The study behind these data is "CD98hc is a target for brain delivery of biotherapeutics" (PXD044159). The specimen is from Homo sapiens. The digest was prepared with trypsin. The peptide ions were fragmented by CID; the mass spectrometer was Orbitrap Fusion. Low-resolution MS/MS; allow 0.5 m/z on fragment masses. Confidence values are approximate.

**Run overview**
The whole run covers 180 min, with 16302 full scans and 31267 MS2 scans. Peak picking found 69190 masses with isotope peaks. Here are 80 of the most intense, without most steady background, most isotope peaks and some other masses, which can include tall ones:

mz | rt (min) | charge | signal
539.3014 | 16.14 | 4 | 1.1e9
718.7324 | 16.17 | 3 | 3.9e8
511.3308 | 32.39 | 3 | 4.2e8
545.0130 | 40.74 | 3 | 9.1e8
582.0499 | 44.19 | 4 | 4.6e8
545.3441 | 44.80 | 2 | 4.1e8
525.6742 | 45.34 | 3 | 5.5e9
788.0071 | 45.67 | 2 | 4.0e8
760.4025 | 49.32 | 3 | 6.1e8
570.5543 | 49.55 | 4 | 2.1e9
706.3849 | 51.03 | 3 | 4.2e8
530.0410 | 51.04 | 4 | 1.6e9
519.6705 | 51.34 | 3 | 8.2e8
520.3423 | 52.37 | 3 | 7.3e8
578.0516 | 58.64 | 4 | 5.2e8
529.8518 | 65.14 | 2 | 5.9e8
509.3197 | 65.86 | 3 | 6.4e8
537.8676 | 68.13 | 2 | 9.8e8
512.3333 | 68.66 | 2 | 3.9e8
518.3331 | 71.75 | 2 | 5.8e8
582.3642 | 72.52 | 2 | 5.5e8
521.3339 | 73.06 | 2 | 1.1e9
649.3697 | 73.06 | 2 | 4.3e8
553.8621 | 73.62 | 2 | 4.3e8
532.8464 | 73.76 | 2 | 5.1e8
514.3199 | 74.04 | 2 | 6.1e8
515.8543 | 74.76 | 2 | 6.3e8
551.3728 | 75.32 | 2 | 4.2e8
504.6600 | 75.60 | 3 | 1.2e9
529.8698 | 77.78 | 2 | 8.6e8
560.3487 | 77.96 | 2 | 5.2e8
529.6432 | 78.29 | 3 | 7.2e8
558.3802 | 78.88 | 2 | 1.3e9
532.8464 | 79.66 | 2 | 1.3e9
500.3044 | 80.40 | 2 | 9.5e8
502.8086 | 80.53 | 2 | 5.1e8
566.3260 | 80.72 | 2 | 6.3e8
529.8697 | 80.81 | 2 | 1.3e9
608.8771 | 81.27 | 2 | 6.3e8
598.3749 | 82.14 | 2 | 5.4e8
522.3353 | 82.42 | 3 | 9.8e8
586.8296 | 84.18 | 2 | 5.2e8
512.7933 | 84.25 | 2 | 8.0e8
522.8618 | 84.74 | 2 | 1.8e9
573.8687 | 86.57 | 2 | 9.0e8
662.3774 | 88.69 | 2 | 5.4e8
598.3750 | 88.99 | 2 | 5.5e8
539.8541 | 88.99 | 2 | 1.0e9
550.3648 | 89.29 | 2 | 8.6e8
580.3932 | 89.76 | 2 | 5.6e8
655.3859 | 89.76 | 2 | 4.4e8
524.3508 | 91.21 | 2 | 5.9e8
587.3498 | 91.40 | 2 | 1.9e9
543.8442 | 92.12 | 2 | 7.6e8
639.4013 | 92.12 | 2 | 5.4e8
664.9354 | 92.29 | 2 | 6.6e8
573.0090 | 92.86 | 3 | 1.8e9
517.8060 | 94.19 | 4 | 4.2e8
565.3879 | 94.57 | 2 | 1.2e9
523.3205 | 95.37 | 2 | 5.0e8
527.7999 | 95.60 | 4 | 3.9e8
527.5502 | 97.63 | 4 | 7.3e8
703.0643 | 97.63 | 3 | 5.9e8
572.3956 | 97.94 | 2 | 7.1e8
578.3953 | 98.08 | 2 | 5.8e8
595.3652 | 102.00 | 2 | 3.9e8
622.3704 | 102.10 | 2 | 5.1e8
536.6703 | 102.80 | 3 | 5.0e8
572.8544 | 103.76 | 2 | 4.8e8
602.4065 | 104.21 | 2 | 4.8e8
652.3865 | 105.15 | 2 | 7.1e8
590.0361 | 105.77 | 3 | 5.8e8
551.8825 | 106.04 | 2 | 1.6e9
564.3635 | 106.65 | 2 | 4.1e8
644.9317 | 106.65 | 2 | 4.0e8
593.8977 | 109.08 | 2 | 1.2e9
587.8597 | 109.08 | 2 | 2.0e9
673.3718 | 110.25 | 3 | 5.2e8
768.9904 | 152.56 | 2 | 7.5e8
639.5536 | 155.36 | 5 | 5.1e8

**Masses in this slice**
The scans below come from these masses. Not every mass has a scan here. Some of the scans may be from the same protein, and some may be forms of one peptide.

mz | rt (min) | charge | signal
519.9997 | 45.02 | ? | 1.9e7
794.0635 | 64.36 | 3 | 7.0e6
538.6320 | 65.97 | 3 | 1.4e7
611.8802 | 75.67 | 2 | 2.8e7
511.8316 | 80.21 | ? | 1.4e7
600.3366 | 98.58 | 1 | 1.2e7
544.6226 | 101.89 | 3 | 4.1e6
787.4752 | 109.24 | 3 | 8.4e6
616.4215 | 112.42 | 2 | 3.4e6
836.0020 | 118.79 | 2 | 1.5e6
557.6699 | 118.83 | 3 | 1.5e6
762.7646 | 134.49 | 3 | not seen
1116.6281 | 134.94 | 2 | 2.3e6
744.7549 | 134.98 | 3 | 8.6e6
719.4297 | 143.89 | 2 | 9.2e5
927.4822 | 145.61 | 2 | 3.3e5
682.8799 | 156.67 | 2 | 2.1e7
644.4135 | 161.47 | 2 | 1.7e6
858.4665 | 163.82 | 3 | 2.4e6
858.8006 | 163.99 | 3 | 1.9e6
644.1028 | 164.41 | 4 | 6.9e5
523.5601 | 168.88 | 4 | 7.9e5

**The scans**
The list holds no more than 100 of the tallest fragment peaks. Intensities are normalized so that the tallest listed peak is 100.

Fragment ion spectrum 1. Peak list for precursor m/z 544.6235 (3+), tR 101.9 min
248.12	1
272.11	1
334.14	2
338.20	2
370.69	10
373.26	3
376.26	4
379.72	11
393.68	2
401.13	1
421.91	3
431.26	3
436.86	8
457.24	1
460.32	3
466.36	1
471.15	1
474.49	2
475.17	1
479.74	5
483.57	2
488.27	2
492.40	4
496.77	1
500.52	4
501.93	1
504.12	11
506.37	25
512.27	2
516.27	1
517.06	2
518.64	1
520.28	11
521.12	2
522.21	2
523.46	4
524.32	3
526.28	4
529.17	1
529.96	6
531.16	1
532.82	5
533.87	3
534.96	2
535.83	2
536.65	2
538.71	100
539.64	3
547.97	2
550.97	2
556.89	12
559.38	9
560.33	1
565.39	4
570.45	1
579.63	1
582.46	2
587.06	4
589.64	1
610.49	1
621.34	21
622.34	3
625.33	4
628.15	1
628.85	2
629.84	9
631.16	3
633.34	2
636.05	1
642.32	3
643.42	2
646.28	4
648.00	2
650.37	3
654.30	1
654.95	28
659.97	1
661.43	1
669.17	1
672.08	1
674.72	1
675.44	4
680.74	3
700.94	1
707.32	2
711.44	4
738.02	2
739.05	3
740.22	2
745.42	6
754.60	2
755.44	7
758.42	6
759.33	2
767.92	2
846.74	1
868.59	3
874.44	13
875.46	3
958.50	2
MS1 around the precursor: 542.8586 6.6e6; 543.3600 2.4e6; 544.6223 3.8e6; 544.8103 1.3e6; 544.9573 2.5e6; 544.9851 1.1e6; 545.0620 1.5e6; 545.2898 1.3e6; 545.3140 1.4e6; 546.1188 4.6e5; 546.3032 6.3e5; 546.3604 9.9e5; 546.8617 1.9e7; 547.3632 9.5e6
Proposed peptide: [+229.1629]-MVVWEHTFTPR
ID confidence: high, 99%
Alternative assignments: nothing close
From: Nck-associated protein 1 (NCKAP1, Q9Y2A7)
Matched peaks: 538.71 = parent-H2O^3; 506.37 = b6^2; 621.34 = y5; 874.44 = b5; 556.89 = b7^2; 520.28 = y4; 379.72 = y6^2; 370.69 = y6-H2O^2; 559.38 = b3; 745.42 = b4; 758.42 = y6; 622.34 = y5 iso1; 875.46 = b5 iso1; 460.32 = b2; 373.26 = y3; 759.33 = y6 iso1; 521.12 = y4 iso1; 560.33 = b3 iso1

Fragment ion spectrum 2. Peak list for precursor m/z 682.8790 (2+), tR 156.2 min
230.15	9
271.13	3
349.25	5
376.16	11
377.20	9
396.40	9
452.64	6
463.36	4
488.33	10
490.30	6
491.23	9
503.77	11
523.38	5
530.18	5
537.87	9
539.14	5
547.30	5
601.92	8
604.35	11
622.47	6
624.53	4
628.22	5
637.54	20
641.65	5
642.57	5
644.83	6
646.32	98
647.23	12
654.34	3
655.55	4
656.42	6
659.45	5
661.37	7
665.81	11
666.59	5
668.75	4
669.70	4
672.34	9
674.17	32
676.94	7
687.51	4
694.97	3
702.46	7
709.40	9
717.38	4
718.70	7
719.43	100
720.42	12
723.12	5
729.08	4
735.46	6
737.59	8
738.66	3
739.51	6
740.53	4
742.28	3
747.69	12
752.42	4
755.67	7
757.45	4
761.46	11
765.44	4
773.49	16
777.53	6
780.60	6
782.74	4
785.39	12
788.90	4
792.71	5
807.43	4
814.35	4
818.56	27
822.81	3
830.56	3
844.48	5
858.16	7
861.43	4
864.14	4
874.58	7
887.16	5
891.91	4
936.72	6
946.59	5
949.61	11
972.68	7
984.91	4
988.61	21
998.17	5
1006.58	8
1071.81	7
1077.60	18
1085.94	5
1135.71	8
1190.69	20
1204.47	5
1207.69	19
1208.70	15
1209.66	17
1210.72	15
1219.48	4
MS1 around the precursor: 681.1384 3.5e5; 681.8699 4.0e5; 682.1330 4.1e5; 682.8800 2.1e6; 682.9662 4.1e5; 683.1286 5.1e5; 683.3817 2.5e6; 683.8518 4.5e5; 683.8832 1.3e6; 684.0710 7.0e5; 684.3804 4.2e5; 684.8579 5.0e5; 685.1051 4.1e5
Proposed peptide: [+229.1629]-FNLDVMGALR
ID confidence: high, 99%
Alternative assignments: nothing close
From: Integrin alpha-7 (ITGA7, Q13683)
Matched peaks: 719.43 = b4; 646.32 = y6; 674.17 = parent-H2O^2; 818.56 = b5; 988.61 = y9; 1190.69 = b9; 1077.60 = b8; 720.42 = b4 iso1; 647.23 = y6 iso1; 604.35 = b3; 949.61 = b6; 761.46 = y7; 491.23 = b2; 1006.58 = b7; 874.58 = y8; 702.46 = b4-NH3; 349.25 = a1; 547.30 = y5; 463.36 = a2

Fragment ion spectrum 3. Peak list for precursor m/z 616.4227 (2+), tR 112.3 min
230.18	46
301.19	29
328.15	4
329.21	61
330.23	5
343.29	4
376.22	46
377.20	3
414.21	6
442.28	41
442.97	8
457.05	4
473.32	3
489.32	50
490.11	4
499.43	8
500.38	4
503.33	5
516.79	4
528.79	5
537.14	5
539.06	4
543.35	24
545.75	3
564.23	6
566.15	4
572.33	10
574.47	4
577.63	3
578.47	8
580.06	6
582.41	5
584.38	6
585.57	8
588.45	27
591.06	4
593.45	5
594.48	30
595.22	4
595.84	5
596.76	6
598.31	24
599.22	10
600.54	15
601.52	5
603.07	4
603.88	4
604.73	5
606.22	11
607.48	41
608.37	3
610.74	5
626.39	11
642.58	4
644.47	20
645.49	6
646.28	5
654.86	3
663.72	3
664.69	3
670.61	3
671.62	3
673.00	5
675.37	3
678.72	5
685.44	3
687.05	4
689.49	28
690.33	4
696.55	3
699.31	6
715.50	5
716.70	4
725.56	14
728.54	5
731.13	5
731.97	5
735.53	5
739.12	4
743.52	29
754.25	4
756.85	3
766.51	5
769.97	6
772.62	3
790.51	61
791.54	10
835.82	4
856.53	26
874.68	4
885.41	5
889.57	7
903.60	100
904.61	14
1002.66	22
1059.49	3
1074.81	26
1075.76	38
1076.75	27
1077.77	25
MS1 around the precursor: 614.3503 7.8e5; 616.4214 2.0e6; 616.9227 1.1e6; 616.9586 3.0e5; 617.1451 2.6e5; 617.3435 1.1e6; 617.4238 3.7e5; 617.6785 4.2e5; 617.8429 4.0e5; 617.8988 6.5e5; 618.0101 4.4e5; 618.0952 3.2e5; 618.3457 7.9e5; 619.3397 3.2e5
Proposed peptide: [+229.1629]-VITTVLK[+229.1629]
ID confidence: high, 99%
Alternative assignments: nothing close
From: Golgin subfamily A member 4 (GOLGA4, Q13439)
Matched peaks: 903.60 = y6; 790.51 = y5; 329.21 = b1; 489.32 = y2; 376.22 = y1; 607.48 = parent-H2O^2; 442.28 = b2; 743.52 = b5; 301.19 = a1; 689.49 = y4; 588.45 = y3; 856.53 = b6; 543.35 = b3; 644.47 = b4; 904.61 = y6 iso1; 725.56 = b5-H2O; 626.39 = b4-H2O; 791.54 = y5 iso1; 645.49 = b4 iso1; 715.50 = a5; 690.33 = y4 iso1; 377.20 = y1 iso1

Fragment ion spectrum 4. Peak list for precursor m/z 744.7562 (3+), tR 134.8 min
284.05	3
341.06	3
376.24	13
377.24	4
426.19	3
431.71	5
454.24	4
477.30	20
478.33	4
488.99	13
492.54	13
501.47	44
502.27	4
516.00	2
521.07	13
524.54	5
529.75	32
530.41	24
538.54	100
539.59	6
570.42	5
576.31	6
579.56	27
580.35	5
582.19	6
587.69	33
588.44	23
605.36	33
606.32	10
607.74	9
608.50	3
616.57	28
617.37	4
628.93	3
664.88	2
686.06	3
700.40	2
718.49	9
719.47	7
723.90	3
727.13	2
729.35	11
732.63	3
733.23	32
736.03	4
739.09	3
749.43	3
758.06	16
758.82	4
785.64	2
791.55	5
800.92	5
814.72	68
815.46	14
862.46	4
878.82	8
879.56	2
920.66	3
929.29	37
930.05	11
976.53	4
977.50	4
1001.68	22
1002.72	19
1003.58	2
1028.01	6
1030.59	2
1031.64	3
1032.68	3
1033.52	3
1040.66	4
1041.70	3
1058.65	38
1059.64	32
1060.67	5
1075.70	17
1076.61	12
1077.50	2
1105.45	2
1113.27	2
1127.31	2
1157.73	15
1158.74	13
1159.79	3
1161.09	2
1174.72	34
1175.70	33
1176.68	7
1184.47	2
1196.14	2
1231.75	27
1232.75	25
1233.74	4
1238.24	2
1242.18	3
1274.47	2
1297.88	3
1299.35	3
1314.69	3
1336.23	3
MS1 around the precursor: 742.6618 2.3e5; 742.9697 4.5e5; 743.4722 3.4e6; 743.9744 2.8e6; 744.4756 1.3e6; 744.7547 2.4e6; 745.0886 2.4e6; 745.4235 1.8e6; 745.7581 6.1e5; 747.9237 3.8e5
Proposed peptide: [+229.1629]-QFASQANVVGPWIQTK[+229.1629]
ID confidence: high, 98%
Alternative assignments: nothing close
From: Alpha-actinin-4 (ACTN4, O43707)
Matched peaks: 538.54 = b8^2; 814.72 = b13^2; 501.47 = y6^2; 1058.65 = y7; 929.29 = b15^2; 1174.72 = b9; 605.36 = y3; 587.69 = b9^2; 1059.64 = y7 iso1; 616.57 = b10^2; 579.56 = y8^2; 1231.75 = b10; 1232.75 = b10 iso1; 1001.68 = y6; 477.30 = y2; 1075.70 = b8; 758.06 = b12^2; 1157.73 = y8; 376.24 = y1; 1158.74 = y8 iso1; 488.99 = b7^2; 1076.61 = b8 iso1; 606.32 = y3 iso1; 718.49 = y4; 878.82 = b14^2; 576.31 = b3; 791.55 = b5; 478.33 = y2 iso1; 976.53 = b7; 1040.66 = y7-H2O; 862.46 = b6; 377.24 = y1 iso1; 628.93 = y9^2; 686.06 = y10^2; 664.88 = b11^2; 785.64 = y12^2

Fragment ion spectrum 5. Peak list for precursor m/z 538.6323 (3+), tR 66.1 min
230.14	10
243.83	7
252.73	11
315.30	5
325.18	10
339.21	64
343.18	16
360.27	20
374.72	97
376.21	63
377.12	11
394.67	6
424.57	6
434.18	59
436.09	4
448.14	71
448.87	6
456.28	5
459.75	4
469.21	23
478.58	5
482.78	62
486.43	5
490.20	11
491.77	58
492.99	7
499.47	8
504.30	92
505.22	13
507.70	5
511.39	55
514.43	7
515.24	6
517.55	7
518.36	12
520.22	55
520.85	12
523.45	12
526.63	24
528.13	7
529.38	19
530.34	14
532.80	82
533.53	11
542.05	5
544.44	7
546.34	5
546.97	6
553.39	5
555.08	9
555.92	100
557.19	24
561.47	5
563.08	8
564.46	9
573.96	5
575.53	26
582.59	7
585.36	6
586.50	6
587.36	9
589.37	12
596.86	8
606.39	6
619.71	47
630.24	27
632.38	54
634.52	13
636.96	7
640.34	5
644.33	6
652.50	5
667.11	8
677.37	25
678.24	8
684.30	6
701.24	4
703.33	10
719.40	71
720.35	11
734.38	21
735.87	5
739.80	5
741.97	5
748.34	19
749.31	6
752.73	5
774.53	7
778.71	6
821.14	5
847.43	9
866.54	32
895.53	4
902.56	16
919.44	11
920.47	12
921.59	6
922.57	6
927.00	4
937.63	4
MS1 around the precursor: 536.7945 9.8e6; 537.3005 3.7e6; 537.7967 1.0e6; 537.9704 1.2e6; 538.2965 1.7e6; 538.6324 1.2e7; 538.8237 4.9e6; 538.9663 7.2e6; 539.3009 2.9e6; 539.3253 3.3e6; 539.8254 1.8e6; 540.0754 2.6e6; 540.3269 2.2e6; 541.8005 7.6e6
Proposed peptide: [+229.1629]-FYHAFSGAQK[+229.1629]
ID confidence: high, 99%
Alternative assignments: nothing close
From: Alpha-actinin-4 (ACTN4, O43707) (or a close relative)
Matched peaks: 555.92 = b8^2; 374.72 = b4^2; 504.30 = y2; 532.80 = parent-H2O^3; 719.40 = y5; 448.14 = b5^2; 339.21 = b3^2; 376.21 = y1; 482.78 = b6-H2O^2; 434.18 = y6^2; 491.77 = b6^2; 520.22 = b7^2; 511.39 = b7-H2O^2; 632.38 = y4; 619.71 = b9^2 or y9^2; 866.54 = y6; 677.37 = b3; 469.21 = y7^2; 360.27 = y5^2; 748.34 = b4; 505.22 = y2 iso1; 920.47 = y7-NH3; 252.73 = y2^2; 377.12 = y1 iso1; 720.35 = y5 iso1; 678.24 = b3 iso1; 921.59 = y7-NH3 iso1; 749.31 = b4 iso1; 937.63 = y7; 895.53 = b5

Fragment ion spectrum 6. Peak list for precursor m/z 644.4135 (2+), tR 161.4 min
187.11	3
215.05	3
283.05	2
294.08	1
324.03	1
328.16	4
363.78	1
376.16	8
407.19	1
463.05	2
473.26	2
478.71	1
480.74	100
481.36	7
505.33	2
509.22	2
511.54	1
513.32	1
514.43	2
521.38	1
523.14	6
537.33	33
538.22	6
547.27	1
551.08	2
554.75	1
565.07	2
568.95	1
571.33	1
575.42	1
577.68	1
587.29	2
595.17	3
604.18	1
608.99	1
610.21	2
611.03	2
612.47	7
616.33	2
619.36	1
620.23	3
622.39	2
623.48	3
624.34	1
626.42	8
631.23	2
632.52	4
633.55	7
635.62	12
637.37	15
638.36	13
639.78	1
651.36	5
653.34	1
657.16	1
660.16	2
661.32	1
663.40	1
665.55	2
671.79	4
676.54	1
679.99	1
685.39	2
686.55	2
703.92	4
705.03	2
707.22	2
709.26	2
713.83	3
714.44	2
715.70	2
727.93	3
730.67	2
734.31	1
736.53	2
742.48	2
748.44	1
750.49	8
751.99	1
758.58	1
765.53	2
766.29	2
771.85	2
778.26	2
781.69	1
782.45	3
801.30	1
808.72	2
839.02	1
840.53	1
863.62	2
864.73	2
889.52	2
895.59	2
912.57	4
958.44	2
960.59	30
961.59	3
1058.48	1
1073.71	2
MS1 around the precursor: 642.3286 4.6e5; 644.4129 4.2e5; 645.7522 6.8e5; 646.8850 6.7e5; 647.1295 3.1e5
Proposed peptide: TILPLINFK[+229.1629]
ID confidence: high, 99%
Alternative assignments: nothing close
From: 1-phosphatidylinositol 4,5-bisphosphate phosphodiesterase gamma-2 (PLCG2, P16885)
Matched peaks: 480.74 = y6^2; 537.33 = y7^2; 960.59 = y6; 637.37 = y3; 635.62 = parent-H2O^2; 750.49 = y4; 376.16 = y1; 523.14 = y2; 651.36 = b6; 912.57 = b8; 328.16 = b3; 623.48 = a6; 961.59 = y6 iso1; 215.05 = b2; 187.11 = a2; 620.23 = y3-NH3; 505.33 = y2-H2O

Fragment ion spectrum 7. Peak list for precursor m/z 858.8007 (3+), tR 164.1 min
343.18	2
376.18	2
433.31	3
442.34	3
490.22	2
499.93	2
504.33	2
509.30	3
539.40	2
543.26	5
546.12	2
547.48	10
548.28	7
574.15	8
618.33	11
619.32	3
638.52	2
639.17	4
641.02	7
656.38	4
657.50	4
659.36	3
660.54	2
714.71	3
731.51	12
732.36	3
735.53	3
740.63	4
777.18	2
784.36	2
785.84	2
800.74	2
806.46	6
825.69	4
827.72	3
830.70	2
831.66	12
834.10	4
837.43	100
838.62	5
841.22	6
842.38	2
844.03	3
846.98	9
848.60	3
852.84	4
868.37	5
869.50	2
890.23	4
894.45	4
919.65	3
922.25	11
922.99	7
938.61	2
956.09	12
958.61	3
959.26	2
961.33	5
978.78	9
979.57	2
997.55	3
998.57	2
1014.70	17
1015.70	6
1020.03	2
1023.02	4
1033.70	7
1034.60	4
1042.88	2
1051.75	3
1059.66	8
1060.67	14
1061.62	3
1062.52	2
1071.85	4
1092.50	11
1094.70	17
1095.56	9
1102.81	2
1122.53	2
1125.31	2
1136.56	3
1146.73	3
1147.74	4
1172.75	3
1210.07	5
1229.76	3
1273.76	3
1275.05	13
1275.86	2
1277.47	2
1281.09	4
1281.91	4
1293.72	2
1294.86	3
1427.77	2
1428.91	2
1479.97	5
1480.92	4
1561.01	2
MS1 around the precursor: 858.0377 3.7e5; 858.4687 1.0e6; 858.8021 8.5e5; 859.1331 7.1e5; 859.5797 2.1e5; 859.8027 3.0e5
Proposed peptide: [+229.1629]-TLGSAFLNIM[+15.9949]WPHEIANGK[+229.1629] with an M+1 precursor
ID confidence: very low, 20%
Alternative assignments: [+229.1629]-TLGSAFLN[+0.9840]IM[+15.9949]WPHEIANGK[+229.1629] [very low, 20%]; [+229.1629]-TLGSAFLNIM[+15.9949]WPHEIAN[+0.9840]GK[+229.1629] [very low, 10%]
From: Integrin alpha-7 (ITGA7, Q13683), if the peptide is right
Matched peaks under the best match: 1094.70 = y8; 731.51 = y5; 922.25 = b14^2; 618.33 = y4; 547.48 = y3; 978.78 = b15^2; 1095.56 = y8 iso1; 641.02 = y9^2; 1033.70 = b8; 806.46 = b6; 1479.97 = b11; 1480.92 = b11 iso1; 1034.60 = b8 iso1; 659.36 = b5; 1146.73 = b9; 732.36 = y5 iso1; 433.31 = y2; 919.65 = b7; 619.32 = y4 iso1; 997.55 = y7; 1293.72 = b10; 1427.77 = y10; 1428.91 = y10 iso1; 998.57 = y7 iso1

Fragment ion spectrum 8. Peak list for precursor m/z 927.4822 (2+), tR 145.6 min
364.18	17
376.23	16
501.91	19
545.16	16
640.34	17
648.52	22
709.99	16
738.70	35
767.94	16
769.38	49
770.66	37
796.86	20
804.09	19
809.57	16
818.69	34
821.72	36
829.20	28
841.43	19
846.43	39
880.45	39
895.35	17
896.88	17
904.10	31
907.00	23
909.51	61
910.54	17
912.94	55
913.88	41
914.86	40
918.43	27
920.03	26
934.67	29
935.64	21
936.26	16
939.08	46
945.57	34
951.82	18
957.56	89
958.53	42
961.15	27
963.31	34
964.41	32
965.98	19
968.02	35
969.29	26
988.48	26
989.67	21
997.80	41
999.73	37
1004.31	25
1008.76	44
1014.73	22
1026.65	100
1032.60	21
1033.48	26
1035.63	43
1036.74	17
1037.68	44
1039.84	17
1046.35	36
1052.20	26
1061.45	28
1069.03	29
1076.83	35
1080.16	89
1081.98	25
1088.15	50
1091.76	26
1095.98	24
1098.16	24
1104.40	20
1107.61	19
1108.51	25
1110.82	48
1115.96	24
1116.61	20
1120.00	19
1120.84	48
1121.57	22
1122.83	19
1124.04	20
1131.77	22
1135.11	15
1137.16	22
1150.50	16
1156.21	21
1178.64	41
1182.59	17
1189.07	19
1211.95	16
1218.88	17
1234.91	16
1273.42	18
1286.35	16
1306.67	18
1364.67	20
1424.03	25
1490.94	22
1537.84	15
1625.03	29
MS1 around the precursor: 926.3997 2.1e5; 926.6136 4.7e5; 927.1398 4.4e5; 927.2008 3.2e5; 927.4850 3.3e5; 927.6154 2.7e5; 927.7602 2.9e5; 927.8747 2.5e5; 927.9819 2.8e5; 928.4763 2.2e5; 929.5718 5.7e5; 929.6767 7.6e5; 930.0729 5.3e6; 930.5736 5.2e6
Proposed peptide: [+229.1629]-SNNMGIVGGFTQMIR
ID confidence: fairly high, 90%
Alternative assignments: nothing close
From: Mitochondrial adenyl nucleotide antiporter SLC25A25 (SLC25A25, Q6KCM7)
Matched peaks: 909.51 = y8; 769.38 = y14^2; 1008.76 = y9; 1178.64 = y11; 846.43 = b6; 945.57 = b7; 918.43 = parent-H2O^2; 648.52 = y5; 1121.57 = y10; 910.54 = y8 iso1; 545.16 = b3; 1537.84 = y14

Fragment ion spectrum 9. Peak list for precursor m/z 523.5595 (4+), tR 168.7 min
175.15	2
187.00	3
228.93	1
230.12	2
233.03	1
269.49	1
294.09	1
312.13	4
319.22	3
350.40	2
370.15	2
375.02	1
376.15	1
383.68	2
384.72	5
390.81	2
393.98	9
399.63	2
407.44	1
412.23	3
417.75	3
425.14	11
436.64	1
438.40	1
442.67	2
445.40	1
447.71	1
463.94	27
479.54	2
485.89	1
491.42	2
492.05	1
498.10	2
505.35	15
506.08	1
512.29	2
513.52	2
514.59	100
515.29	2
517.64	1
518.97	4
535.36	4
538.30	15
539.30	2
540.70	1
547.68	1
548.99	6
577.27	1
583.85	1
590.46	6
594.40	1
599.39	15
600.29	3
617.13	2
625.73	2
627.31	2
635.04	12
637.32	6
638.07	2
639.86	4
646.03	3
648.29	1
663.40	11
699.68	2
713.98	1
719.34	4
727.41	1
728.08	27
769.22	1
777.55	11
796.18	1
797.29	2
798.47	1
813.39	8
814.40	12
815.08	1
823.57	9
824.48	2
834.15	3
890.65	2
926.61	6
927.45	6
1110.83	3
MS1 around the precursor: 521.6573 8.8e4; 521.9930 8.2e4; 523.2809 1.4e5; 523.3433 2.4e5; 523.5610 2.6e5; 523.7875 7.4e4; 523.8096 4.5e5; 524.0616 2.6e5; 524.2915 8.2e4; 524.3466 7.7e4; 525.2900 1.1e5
Proposed peptide: [+229.1629]-RDLIALANTAGEVLLHR
ID confidence: high, 99%
Alternative assignments: nothing close
From: Anaphase-promoting complex subunit 4 (ANAPC4, Q9UJX5)
Matched peaks: 728.08 = b12^2; 599.39 = b9^2; 538.30 = y4; 635.04 = b10^2; 425.14 = y3; 663.40 = b11^2; 777.55 = b13^2; 823.57 = y7; 548.99 = b8^2; 637.32 = y5; 312.13 = y2; 319.22 = y5^2; 412.23 = y7^2; 834.15 = b14^2; 890.65 = b15^2; 399.63 = b5^2; 824.48 = y7 iso1; 539.30 = y4 iso1

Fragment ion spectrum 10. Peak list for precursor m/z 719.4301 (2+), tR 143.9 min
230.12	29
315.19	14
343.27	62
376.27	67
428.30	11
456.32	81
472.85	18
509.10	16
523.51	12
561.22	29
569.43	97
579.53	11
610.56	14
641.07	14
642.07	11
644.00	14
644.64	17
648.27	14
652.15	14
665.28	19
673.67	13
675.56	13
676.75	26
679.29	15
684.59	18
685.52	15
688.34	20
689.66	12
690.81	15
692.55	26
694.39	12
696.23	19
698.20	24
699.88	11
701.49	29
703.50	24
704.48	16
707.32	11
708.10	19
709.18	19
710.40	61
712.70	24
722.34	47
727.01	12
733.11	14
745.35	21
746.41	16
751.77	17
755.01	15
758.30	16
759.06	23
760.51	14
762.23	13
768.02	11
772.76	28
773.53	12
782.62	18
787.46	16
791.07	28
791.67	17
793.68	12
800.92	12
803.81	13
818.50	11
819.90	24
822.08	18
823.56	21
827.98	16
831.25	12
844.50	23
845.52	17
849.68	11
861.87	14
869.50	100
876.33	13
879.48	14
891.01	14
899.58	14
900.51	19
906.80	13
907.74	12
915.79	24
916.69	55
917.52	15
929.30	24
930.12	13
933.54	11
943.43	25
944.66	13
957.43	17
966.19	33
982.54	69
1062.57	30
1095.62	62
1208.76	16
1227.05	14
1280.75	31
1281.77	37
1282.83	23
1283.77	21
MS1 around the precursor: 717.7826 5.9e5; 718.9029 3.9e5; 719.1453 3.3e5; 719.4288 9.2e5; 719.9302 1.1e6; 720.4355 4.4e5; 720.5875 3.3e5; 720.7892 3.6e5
Proposed peptide: [+229.1629]-ILLFGC[+57.0215]EK[+229.1629]
ID confidence: high, 99%
Alternative assignments: nothing close
From: Golgin subfamily A member 4 (GOLGA4, Q13439)
Matched peaks: 869.50 = y5; 569.43 = b3; 456.32 = b2; 982.54 = y6; 376.27 = y1; 1095.62 = y7; 343.27 = b1; 710.40 = parent-H2O^2; 722.34 = y4; 1062.57 = b7; 665.28 = y3; 315.19 = a1; 428.30 = a2; 933.54 = b6

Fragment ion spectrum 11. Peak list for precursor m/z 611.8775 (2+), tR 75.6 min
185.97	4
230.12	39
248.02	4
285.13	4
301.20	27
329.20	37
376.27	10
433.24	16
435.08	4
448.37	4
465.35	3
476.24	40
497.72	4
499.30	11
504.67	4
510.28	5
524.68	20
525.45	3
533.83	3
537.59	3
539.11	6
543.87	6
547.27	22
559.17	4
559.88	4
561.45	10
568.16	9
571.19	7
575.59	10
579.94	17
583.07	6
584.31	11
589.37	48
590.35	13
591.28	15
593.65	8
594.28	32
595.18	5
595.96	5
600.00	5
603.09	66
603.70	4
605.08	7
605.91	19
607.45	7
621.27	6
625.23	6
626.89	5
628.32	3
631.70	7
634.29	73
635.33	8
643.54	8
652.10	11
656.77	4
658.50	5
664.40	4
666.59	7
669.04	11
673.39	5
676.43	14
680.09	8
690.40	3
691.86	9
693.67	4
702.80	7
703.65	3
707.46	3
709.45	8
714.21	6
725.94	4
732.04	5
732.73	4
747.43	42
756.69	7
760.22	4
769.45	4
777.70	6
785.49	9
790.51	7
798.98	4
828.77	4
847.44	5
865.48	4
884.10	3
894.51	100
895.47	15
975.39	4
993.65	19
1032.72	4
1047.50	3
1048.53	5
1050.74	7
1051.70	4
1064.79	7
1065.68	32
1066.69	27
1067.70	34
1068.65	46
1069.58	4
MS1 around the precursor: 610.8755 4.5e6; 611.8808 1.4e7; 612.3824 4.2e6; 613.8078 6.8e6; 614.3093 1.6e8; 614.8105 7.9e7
Proposed peptide: [+229.1629]-VFISNGK[+229.1629]
ID confidence: medium, 65%
Alternative assignments: [+229.1629]-VFLSNGK[+229.1629] [very low, 35%]
From: ATP-binding cassette sub-family A member 9 (ABCA9, Q8IUA7) (or a close relative)
Matched peaks under the best match: 894.51 = y6; 634.29 = y4; 603.09 = parent-H2O^2; 589.37 = b3; 747.43 = y5; 476.24 = b2; 329.20 = b1; 301.20 = a1; 547.27 = y3; 433.24 = y2; 895.47 = y6 iso1; 676.43 = b4; 590.35 = b3 iso1; 376.27 = y1; 561.45 = a3; 635.33 = y4 iso1; 790.51 = b5; 847.44 = b6; 448.37 = a2

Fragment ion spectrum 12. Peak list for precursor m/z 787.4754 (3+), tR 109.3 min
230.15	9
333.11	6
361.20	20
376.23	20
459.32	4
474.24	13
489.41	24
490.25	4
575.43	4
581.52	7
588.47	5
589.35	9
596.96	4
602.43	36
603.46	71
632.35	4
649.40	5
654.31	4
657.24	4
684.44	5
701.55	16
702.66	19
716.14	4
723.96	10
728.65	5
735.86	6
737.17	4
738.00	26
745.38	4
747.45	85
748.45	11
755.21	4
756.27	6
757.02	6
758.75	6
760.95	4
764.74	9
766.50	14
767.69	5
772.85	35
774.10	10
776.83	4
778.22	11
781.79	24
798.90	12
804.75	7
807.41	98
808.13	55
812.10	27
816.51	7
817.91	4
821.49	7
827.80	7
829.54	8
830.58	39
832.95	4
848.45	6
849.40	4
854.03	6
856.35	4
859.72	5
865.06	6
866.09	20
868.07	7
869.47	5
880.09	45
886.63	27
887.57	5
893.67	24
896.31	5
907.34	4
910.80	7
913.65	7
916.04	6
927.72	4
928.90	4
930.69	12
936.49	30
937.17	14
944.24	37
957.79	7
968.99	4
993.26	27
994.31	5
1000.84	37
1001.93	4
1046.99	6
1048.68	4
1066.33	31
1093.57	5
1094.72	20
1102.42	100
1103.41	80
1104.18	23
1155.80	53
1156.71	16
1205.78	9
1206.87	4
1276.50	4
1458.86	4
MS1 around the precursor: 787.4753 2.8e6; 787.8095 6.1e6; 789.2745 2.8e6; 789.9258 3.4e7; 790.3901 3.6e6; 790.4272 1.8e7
Proposed peptide: [+229.1629]-MITGDTK[+229.1629]PTAGQVILK[+229.1629]
ID confidence: high, 99%
Alternative assignments: nothing close
From: ATP-binding cassette sub-family A member 9 (ABCA9, Q8IUA7)
Matched peaks: 807.41 = y11^2; 747.45 = b5; 603.46 = b7^2; 1155.80 = y9; 880.09 = b13^2; 830.58 = b12^2; 1000.84 = y15^2; 944.24 = y14^2; 602.43 = y3; 936.49 = b14^2; 886.63 = y6; 993.26 = b15^2; 738.00 = b10^2; 781.79 = parent-H2O^3; 489.41 = y2; 893.67 = y13^2; 376.23 = y1; 361.20 = b1; 702.66 = b9^2; 1156.71 = y9 iso1; 701.55 = y4; 766.50 = b11^2; 474.24 = b2; 748.45 = b5 iso1; 1205.78 = b7; 829.54 = y5; 957.79 = y7; 865.06 = y12^2; 848.45 = b6; 887.57 = y6 iso1; 632.35 = b4; 1206.87 = b7 iso1; 490.25 = y2 iso1; 575.43 = b3; 849.40 = b6 iso1

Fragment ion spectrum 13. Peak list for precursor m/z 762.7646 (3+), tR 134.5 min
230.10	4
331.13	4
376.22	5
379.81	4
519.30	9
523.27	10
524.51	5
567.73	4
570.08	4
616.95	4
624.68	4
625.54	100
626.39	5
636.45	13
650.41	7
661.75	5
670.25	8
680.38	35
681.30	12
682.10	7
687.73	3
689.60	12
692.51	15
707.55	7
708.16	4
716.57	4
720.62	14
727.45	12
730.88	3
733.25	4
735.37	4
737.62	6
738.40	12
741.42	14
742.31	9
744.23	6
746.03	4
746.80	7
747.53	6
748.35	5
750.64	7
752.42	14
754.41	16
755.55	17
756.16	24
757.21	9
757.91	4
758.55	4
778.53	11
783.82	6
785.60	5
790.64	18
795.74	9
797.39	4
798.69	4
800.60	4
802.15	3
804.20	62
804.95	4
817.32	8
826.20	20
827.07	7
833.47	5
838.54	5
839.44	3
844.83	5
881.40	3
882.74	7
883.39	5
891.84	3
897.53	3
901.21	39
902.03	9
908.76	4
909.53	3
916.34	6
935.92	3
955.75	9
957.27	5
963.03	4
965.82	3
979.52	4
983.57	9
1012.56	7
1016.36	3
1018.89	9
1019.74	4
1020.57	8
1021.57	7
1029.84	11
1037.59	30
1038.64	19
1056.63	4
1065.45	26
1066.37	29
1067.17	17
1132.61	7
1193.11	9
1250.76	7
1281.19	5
Proposed peptide: [+229.1629]-TSFDK[+229.1629]PDQMAALFK[+229.1629]
ID confidence: high, 99%
Alternative assignments: nothing close
From: Nck-associated protein 1 (NCKAP1, Q9Y2A7)
Matched peaks: 625.54 = y9^2 or b7^2; 804.20 = y10^2; 680.38 = b4; 1037.59 = y7 or b5; 826.20 = b11^2; 790.64 = b10^2; 636.45 = y3; 689.60 = b8^2; 681.30 = b4 iso1; 778.53 = y5; 523.27 = y2; 519.30 = y7^2 or b5^2; 1020.57 = b5-NH3 or y7-NH3; 707.55 = y4; 376.22 = y1

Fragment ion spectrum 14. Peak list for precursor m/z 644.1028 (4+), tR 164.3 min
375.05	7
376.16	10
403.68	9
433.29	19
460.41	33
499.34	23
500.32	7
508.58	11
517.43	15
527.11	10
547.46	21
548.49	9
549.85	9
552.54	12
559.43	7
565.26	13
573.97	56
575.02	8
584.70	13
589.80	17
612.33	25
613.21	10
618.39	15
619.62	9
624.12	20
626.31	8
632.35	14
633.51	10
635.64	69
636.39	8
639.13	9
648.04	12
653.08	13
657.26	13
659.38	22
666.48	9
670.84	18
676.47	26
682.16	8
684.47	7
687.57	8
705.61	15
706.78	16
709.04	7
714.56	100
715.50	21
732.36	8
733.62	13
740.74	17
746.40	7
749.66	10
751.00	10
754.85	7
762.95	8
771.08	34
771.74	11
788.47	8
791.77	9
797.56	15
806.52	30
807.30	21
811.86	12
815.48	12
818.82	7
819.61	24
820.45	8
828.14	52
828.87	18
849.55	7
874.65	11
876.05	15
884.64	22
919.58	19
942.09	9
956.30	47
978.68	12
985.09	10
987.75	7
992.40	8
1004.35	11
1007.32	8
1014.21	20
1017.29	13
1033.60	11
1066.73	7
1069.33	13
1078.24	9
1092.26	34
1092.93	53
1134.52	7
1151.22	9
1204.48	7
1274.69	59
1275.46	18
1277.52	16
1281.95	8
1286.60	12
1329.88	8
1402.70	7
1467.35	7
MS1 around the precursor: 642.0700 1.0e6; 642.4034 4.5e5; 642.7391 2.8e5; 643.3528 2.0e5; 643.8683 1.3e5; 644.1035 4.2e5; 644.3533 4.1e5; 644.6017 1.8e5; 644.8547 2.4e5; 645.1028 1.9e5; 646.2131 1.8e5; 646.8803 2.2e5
Proposed peptide: [+229.1629]-TLGSAFLNIM[+15.9949]WPHEIANGK[+229.1629]
ID confidence: fairly high, 90%
Alternative assignments: [+229.1629]-TLGSAFLNIMW[+15.9949]PHEIANGK[+229.1629] [very low, 5%]
From: Integrin alpha-7 (ITGA7, Q13683)
Matched peaks under the best match: 714.56 = y10^2; 573.97 = b9^2; 828.14 = y12^2; 771.08 = y11^2; 460.41 = b7^2; 806.52 = b6; 499.34 = y7^2; 659.38 = b5; 884.64 = y13^2; 547.46 = y3; 1014.21 = b16^2; 433.29 = y2; 919.58 = b7; 618.39 = y4; 978.68 = b15^2; 1033.60 = b8; 548.49 = y3 iso1; 788.47 = b6-H2O

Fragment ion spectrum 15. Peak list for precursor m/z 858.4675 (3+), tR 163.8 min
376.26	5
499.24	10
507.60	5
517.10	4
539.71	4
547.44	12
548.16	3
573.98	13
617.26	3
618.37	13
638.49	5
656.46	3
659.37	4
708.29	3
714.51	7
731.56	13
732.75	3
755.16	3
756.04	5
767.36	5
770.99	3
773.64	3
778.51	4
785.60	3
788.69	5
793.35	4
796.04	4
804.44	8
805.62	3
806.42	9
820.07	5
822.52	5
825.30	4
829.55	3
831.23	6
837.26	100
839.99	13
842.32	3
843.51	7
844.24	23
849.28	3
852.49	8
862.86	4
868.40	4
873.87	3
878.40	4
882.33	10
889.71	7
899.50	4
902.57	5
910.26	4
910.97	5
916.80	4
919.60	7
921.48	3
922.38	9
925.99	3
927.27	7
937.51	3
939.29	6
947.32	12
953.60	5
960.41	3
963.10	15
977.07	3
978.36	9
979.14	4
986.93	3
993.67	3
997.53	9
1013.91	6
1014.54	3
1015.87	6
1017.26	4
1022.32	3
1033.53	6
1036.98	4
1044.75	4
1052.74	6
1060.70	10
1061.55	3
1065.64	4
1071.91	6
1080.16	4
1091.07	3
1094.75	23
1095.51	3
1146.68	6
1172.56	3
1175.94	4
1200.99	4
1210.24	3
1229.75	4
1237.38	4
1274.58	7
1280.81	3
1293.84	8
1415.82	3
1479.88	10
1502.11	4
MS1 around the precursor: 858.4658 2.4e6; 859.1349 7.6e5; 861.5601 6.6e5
Same neutral mass as scan 14, at another charge and at about the same time. Recurring here: scan 14's b6, b7, b8, b9^2, b15^2, y3, y4 and y7^2.
Proposed peptide: [+229.1629]-TLGSAFLNIM[+15.9949]WPHEIANGK[+229.1629]
ID confidence: high, 99%
Alternative assignments: nothing close
From: Integrin alpha-7 (ITGA7, Q13683)
Matched peaks: 1094.75 = y8; 731.56 = y5; 573.98 = b9^2; 618.37 = y4; 547.44 = y3; 1479.88 = b11; 499.24 = y7^2; 978.36 = b15^2; 997.53 = y7; 922.38 = b14^2; 806.42 = b6; 1293.84 = b10; 919.60 = b7; 1033.53 = b8; 1146.68 = b9; 376.26 = y1; 659.37 = b5; 1065.64 = y17^2; 732.75 = y5 iso1; 1280.81 = y9; 993.67 = y15^2

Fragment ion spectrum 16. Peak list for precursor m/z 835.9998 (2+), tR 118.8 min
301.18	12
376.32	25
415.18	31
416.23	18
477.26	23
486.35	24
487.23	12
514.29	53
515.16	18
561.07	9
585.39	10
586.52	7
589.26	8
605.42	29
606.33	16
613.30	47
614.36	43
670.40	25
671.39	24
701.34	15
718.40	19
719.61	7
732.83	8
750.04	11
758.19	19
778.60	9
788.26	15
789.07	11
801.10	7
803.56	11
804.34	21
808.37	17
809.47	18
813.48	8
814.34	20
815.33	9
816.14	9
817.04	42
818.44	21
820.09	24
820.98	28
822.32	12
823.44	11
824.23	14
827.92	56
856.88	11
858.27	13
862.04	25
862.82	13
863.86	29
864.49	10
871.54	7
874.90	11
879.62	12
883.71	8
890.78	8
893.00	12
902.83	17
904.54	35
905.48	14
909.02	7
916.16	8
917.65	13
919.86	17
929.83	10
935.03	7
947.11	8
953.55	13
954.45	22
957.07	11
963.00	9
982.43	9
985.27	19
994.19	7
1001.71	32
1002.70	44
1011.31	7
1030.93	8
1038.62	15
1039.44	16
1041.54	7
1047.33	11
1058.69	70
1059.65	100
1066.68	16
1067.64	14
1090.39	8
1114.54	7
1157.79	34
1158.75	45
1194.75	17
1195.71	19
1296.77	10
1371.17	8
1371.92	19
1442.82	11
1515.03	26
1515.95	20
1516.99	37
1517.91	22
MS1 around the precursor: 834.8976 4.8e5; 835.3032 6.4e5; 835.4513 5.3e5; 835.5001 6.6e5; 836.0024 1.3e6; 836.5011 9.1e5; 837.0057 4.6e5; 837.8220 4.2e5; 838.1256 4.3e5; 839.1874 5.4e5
Compared with scan 4, the neutral mass is about 561.26 Da lighter. Recurring here: scan 4's y1, y2, y3, y4, y6, y7 and y8. Shifted by that mass: that scan's b6 to 301.18 (b1 here), b7 to 415.18 (b2 here), b8 to 514.29 (b3 here), b9 to 613.30 (b4 here), b10 to 670.40 (b5 here).
Proposed peptide: [+229.1629]-ANVVGPWIQTK[+229.1629]
ID confidence: high, 99%
Alternative assignments: nothing close
From: Alpha-actinin-4 (ACTN4, O43707)
Matched peaks: 1058.69 = y7; 827.92 = parent-NH3^2; 514.29 = b3; 613.30 = b4; 904.54 = y5; 1157.79 = y8; 1001.71 = y6; 415.18 = b2; 605.42 = y3; 670.40 = b5; 376.32 = y1; 486.35 = a3; 477.26 = y2; 718.40 = y4; 515.16 = b3 iso1; 1194.75 = b9; 1066.68 = b8; 701.34 = y4-NH3; 1067.64 = b8 iso1; 905.48 = y5 iso1; 953.55 = b7; 301.18 = b1; 585.39 = a4; 1041.54 = y7-NH3

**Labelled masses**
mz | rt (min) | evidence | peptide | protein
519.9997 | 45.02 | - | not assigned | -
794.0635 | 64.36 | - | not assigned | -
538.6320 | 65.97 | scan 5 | [+229.1629]-FYHAFSGAQK[+229.1629] | ACTN4 (or a close relative)
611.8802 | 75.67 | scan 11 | [+229.1629]-VFISNGK[+229.1629] (I or L uncertain) | ABCA9 (or a close relative)
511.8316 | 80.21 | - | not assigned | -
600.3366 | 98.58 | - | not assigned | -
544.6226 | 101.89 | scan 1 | [+229.1629]-MVVWEHTFTPR | NCKAP1
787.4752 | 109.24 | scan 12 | [+229.1629]-MITGDTK[+229.1629]PTAGQVILK[+229.1629] | ABCA9
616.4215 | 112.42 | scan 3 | [+229.1629]-VITTVLK[+229.1629] | GOLGA4
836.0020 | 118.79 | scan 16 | [+229.1629]-ANVVGPWIQTK[+229.1629] | ACTN4
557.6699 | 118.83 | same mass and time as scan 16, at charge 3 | [+229.1629]-ANVVGPWIQTK[+229.1629] | ACTN4
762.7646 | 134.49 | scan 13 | [+229.1629]-TSFDK[+229.1629]PDQMAALFK[+229.1629] | NCKAP1
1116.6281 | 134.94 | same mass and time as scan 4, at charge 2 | [+229.1629]-QFASQANVVGPWIQTK[+229.1629] | ACTN4
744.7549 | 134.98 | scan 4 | [+229.1629]-QFASQANVVGPWIQTK[+229.1629] | ACTN4
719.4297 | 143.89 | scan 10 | [+229.1629]-ILLFGC[+57.0215]EK[+229.1629] | GOLGA4
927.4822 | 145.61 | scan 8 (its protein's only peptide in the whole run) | [+229.1629]-SNNMGIVGGFTQMIR | SLC25A25 (rests on one peptide)
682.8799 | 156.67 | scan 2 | [+229.1629]-FNLDVMGALR | ITGA7
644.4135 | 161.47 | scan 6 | TILPLINFK[+229.1629] | PLCG2
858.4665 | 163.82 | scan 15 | [+229.1629]-TLGSAFLNIM[+15.9949]WPHEIANGK[+229.1629] | ITGA7
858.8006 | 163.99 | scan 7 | [+229.1629]-TLGSAFLNIM[+15.9949]WPHEIANGK[+229.1629] with an M+1 precursor (only a guess) | ITGA7, if the peptide is right
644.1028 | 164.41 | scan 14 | [+229.1629]-TLGSAFLNIM[+15.9949]WPHEIANGK[+229.1629] (site uncertain) | ITGA7
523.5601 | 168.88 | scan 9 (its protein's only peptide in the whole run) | [+229.1629]-RDLIALANTAGEVLLHR | ANAPC4 (rests on one peptide)

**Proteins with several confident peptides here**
- Scans 1 and 13: 2 peptides of Nck-associated protein 1 (NCKAP1, Q9Y2A7). These scans cover residues 695-705 and 882-895 of its 1128 residues.
- Scans 2, 14 and 15: 2 peptides of Integrin alpha-7 (ITGA7, Q13683). These scans cover residues 34-43 and 899-917 of its 1181 residues. Scan 7 may belong here too.
- Scans 3 and 10: 2 peptides of Golgin subfamily A member 4 (GOLGA4, Q13439). These scans cover residues 1080-1087 and 2197-2203 of its 2230 residues.
- Scans 4, 5 and 16: 3 peptides of Alpha-actinin-4 (ACTN4, O43707). These scans cover residues 264-273 and 653-668 of its 911 residues. 1 of the peptides could also come from a close relative.
- Scans 11 and 12: 2 peptides of ATP-binding cassette sub-family A member 9 (ABCA9, Q8IUA7). These scans cover residues 687-693 and 1338-1353 of its 1624 residues. 1 of the peptides could also come from a close relative.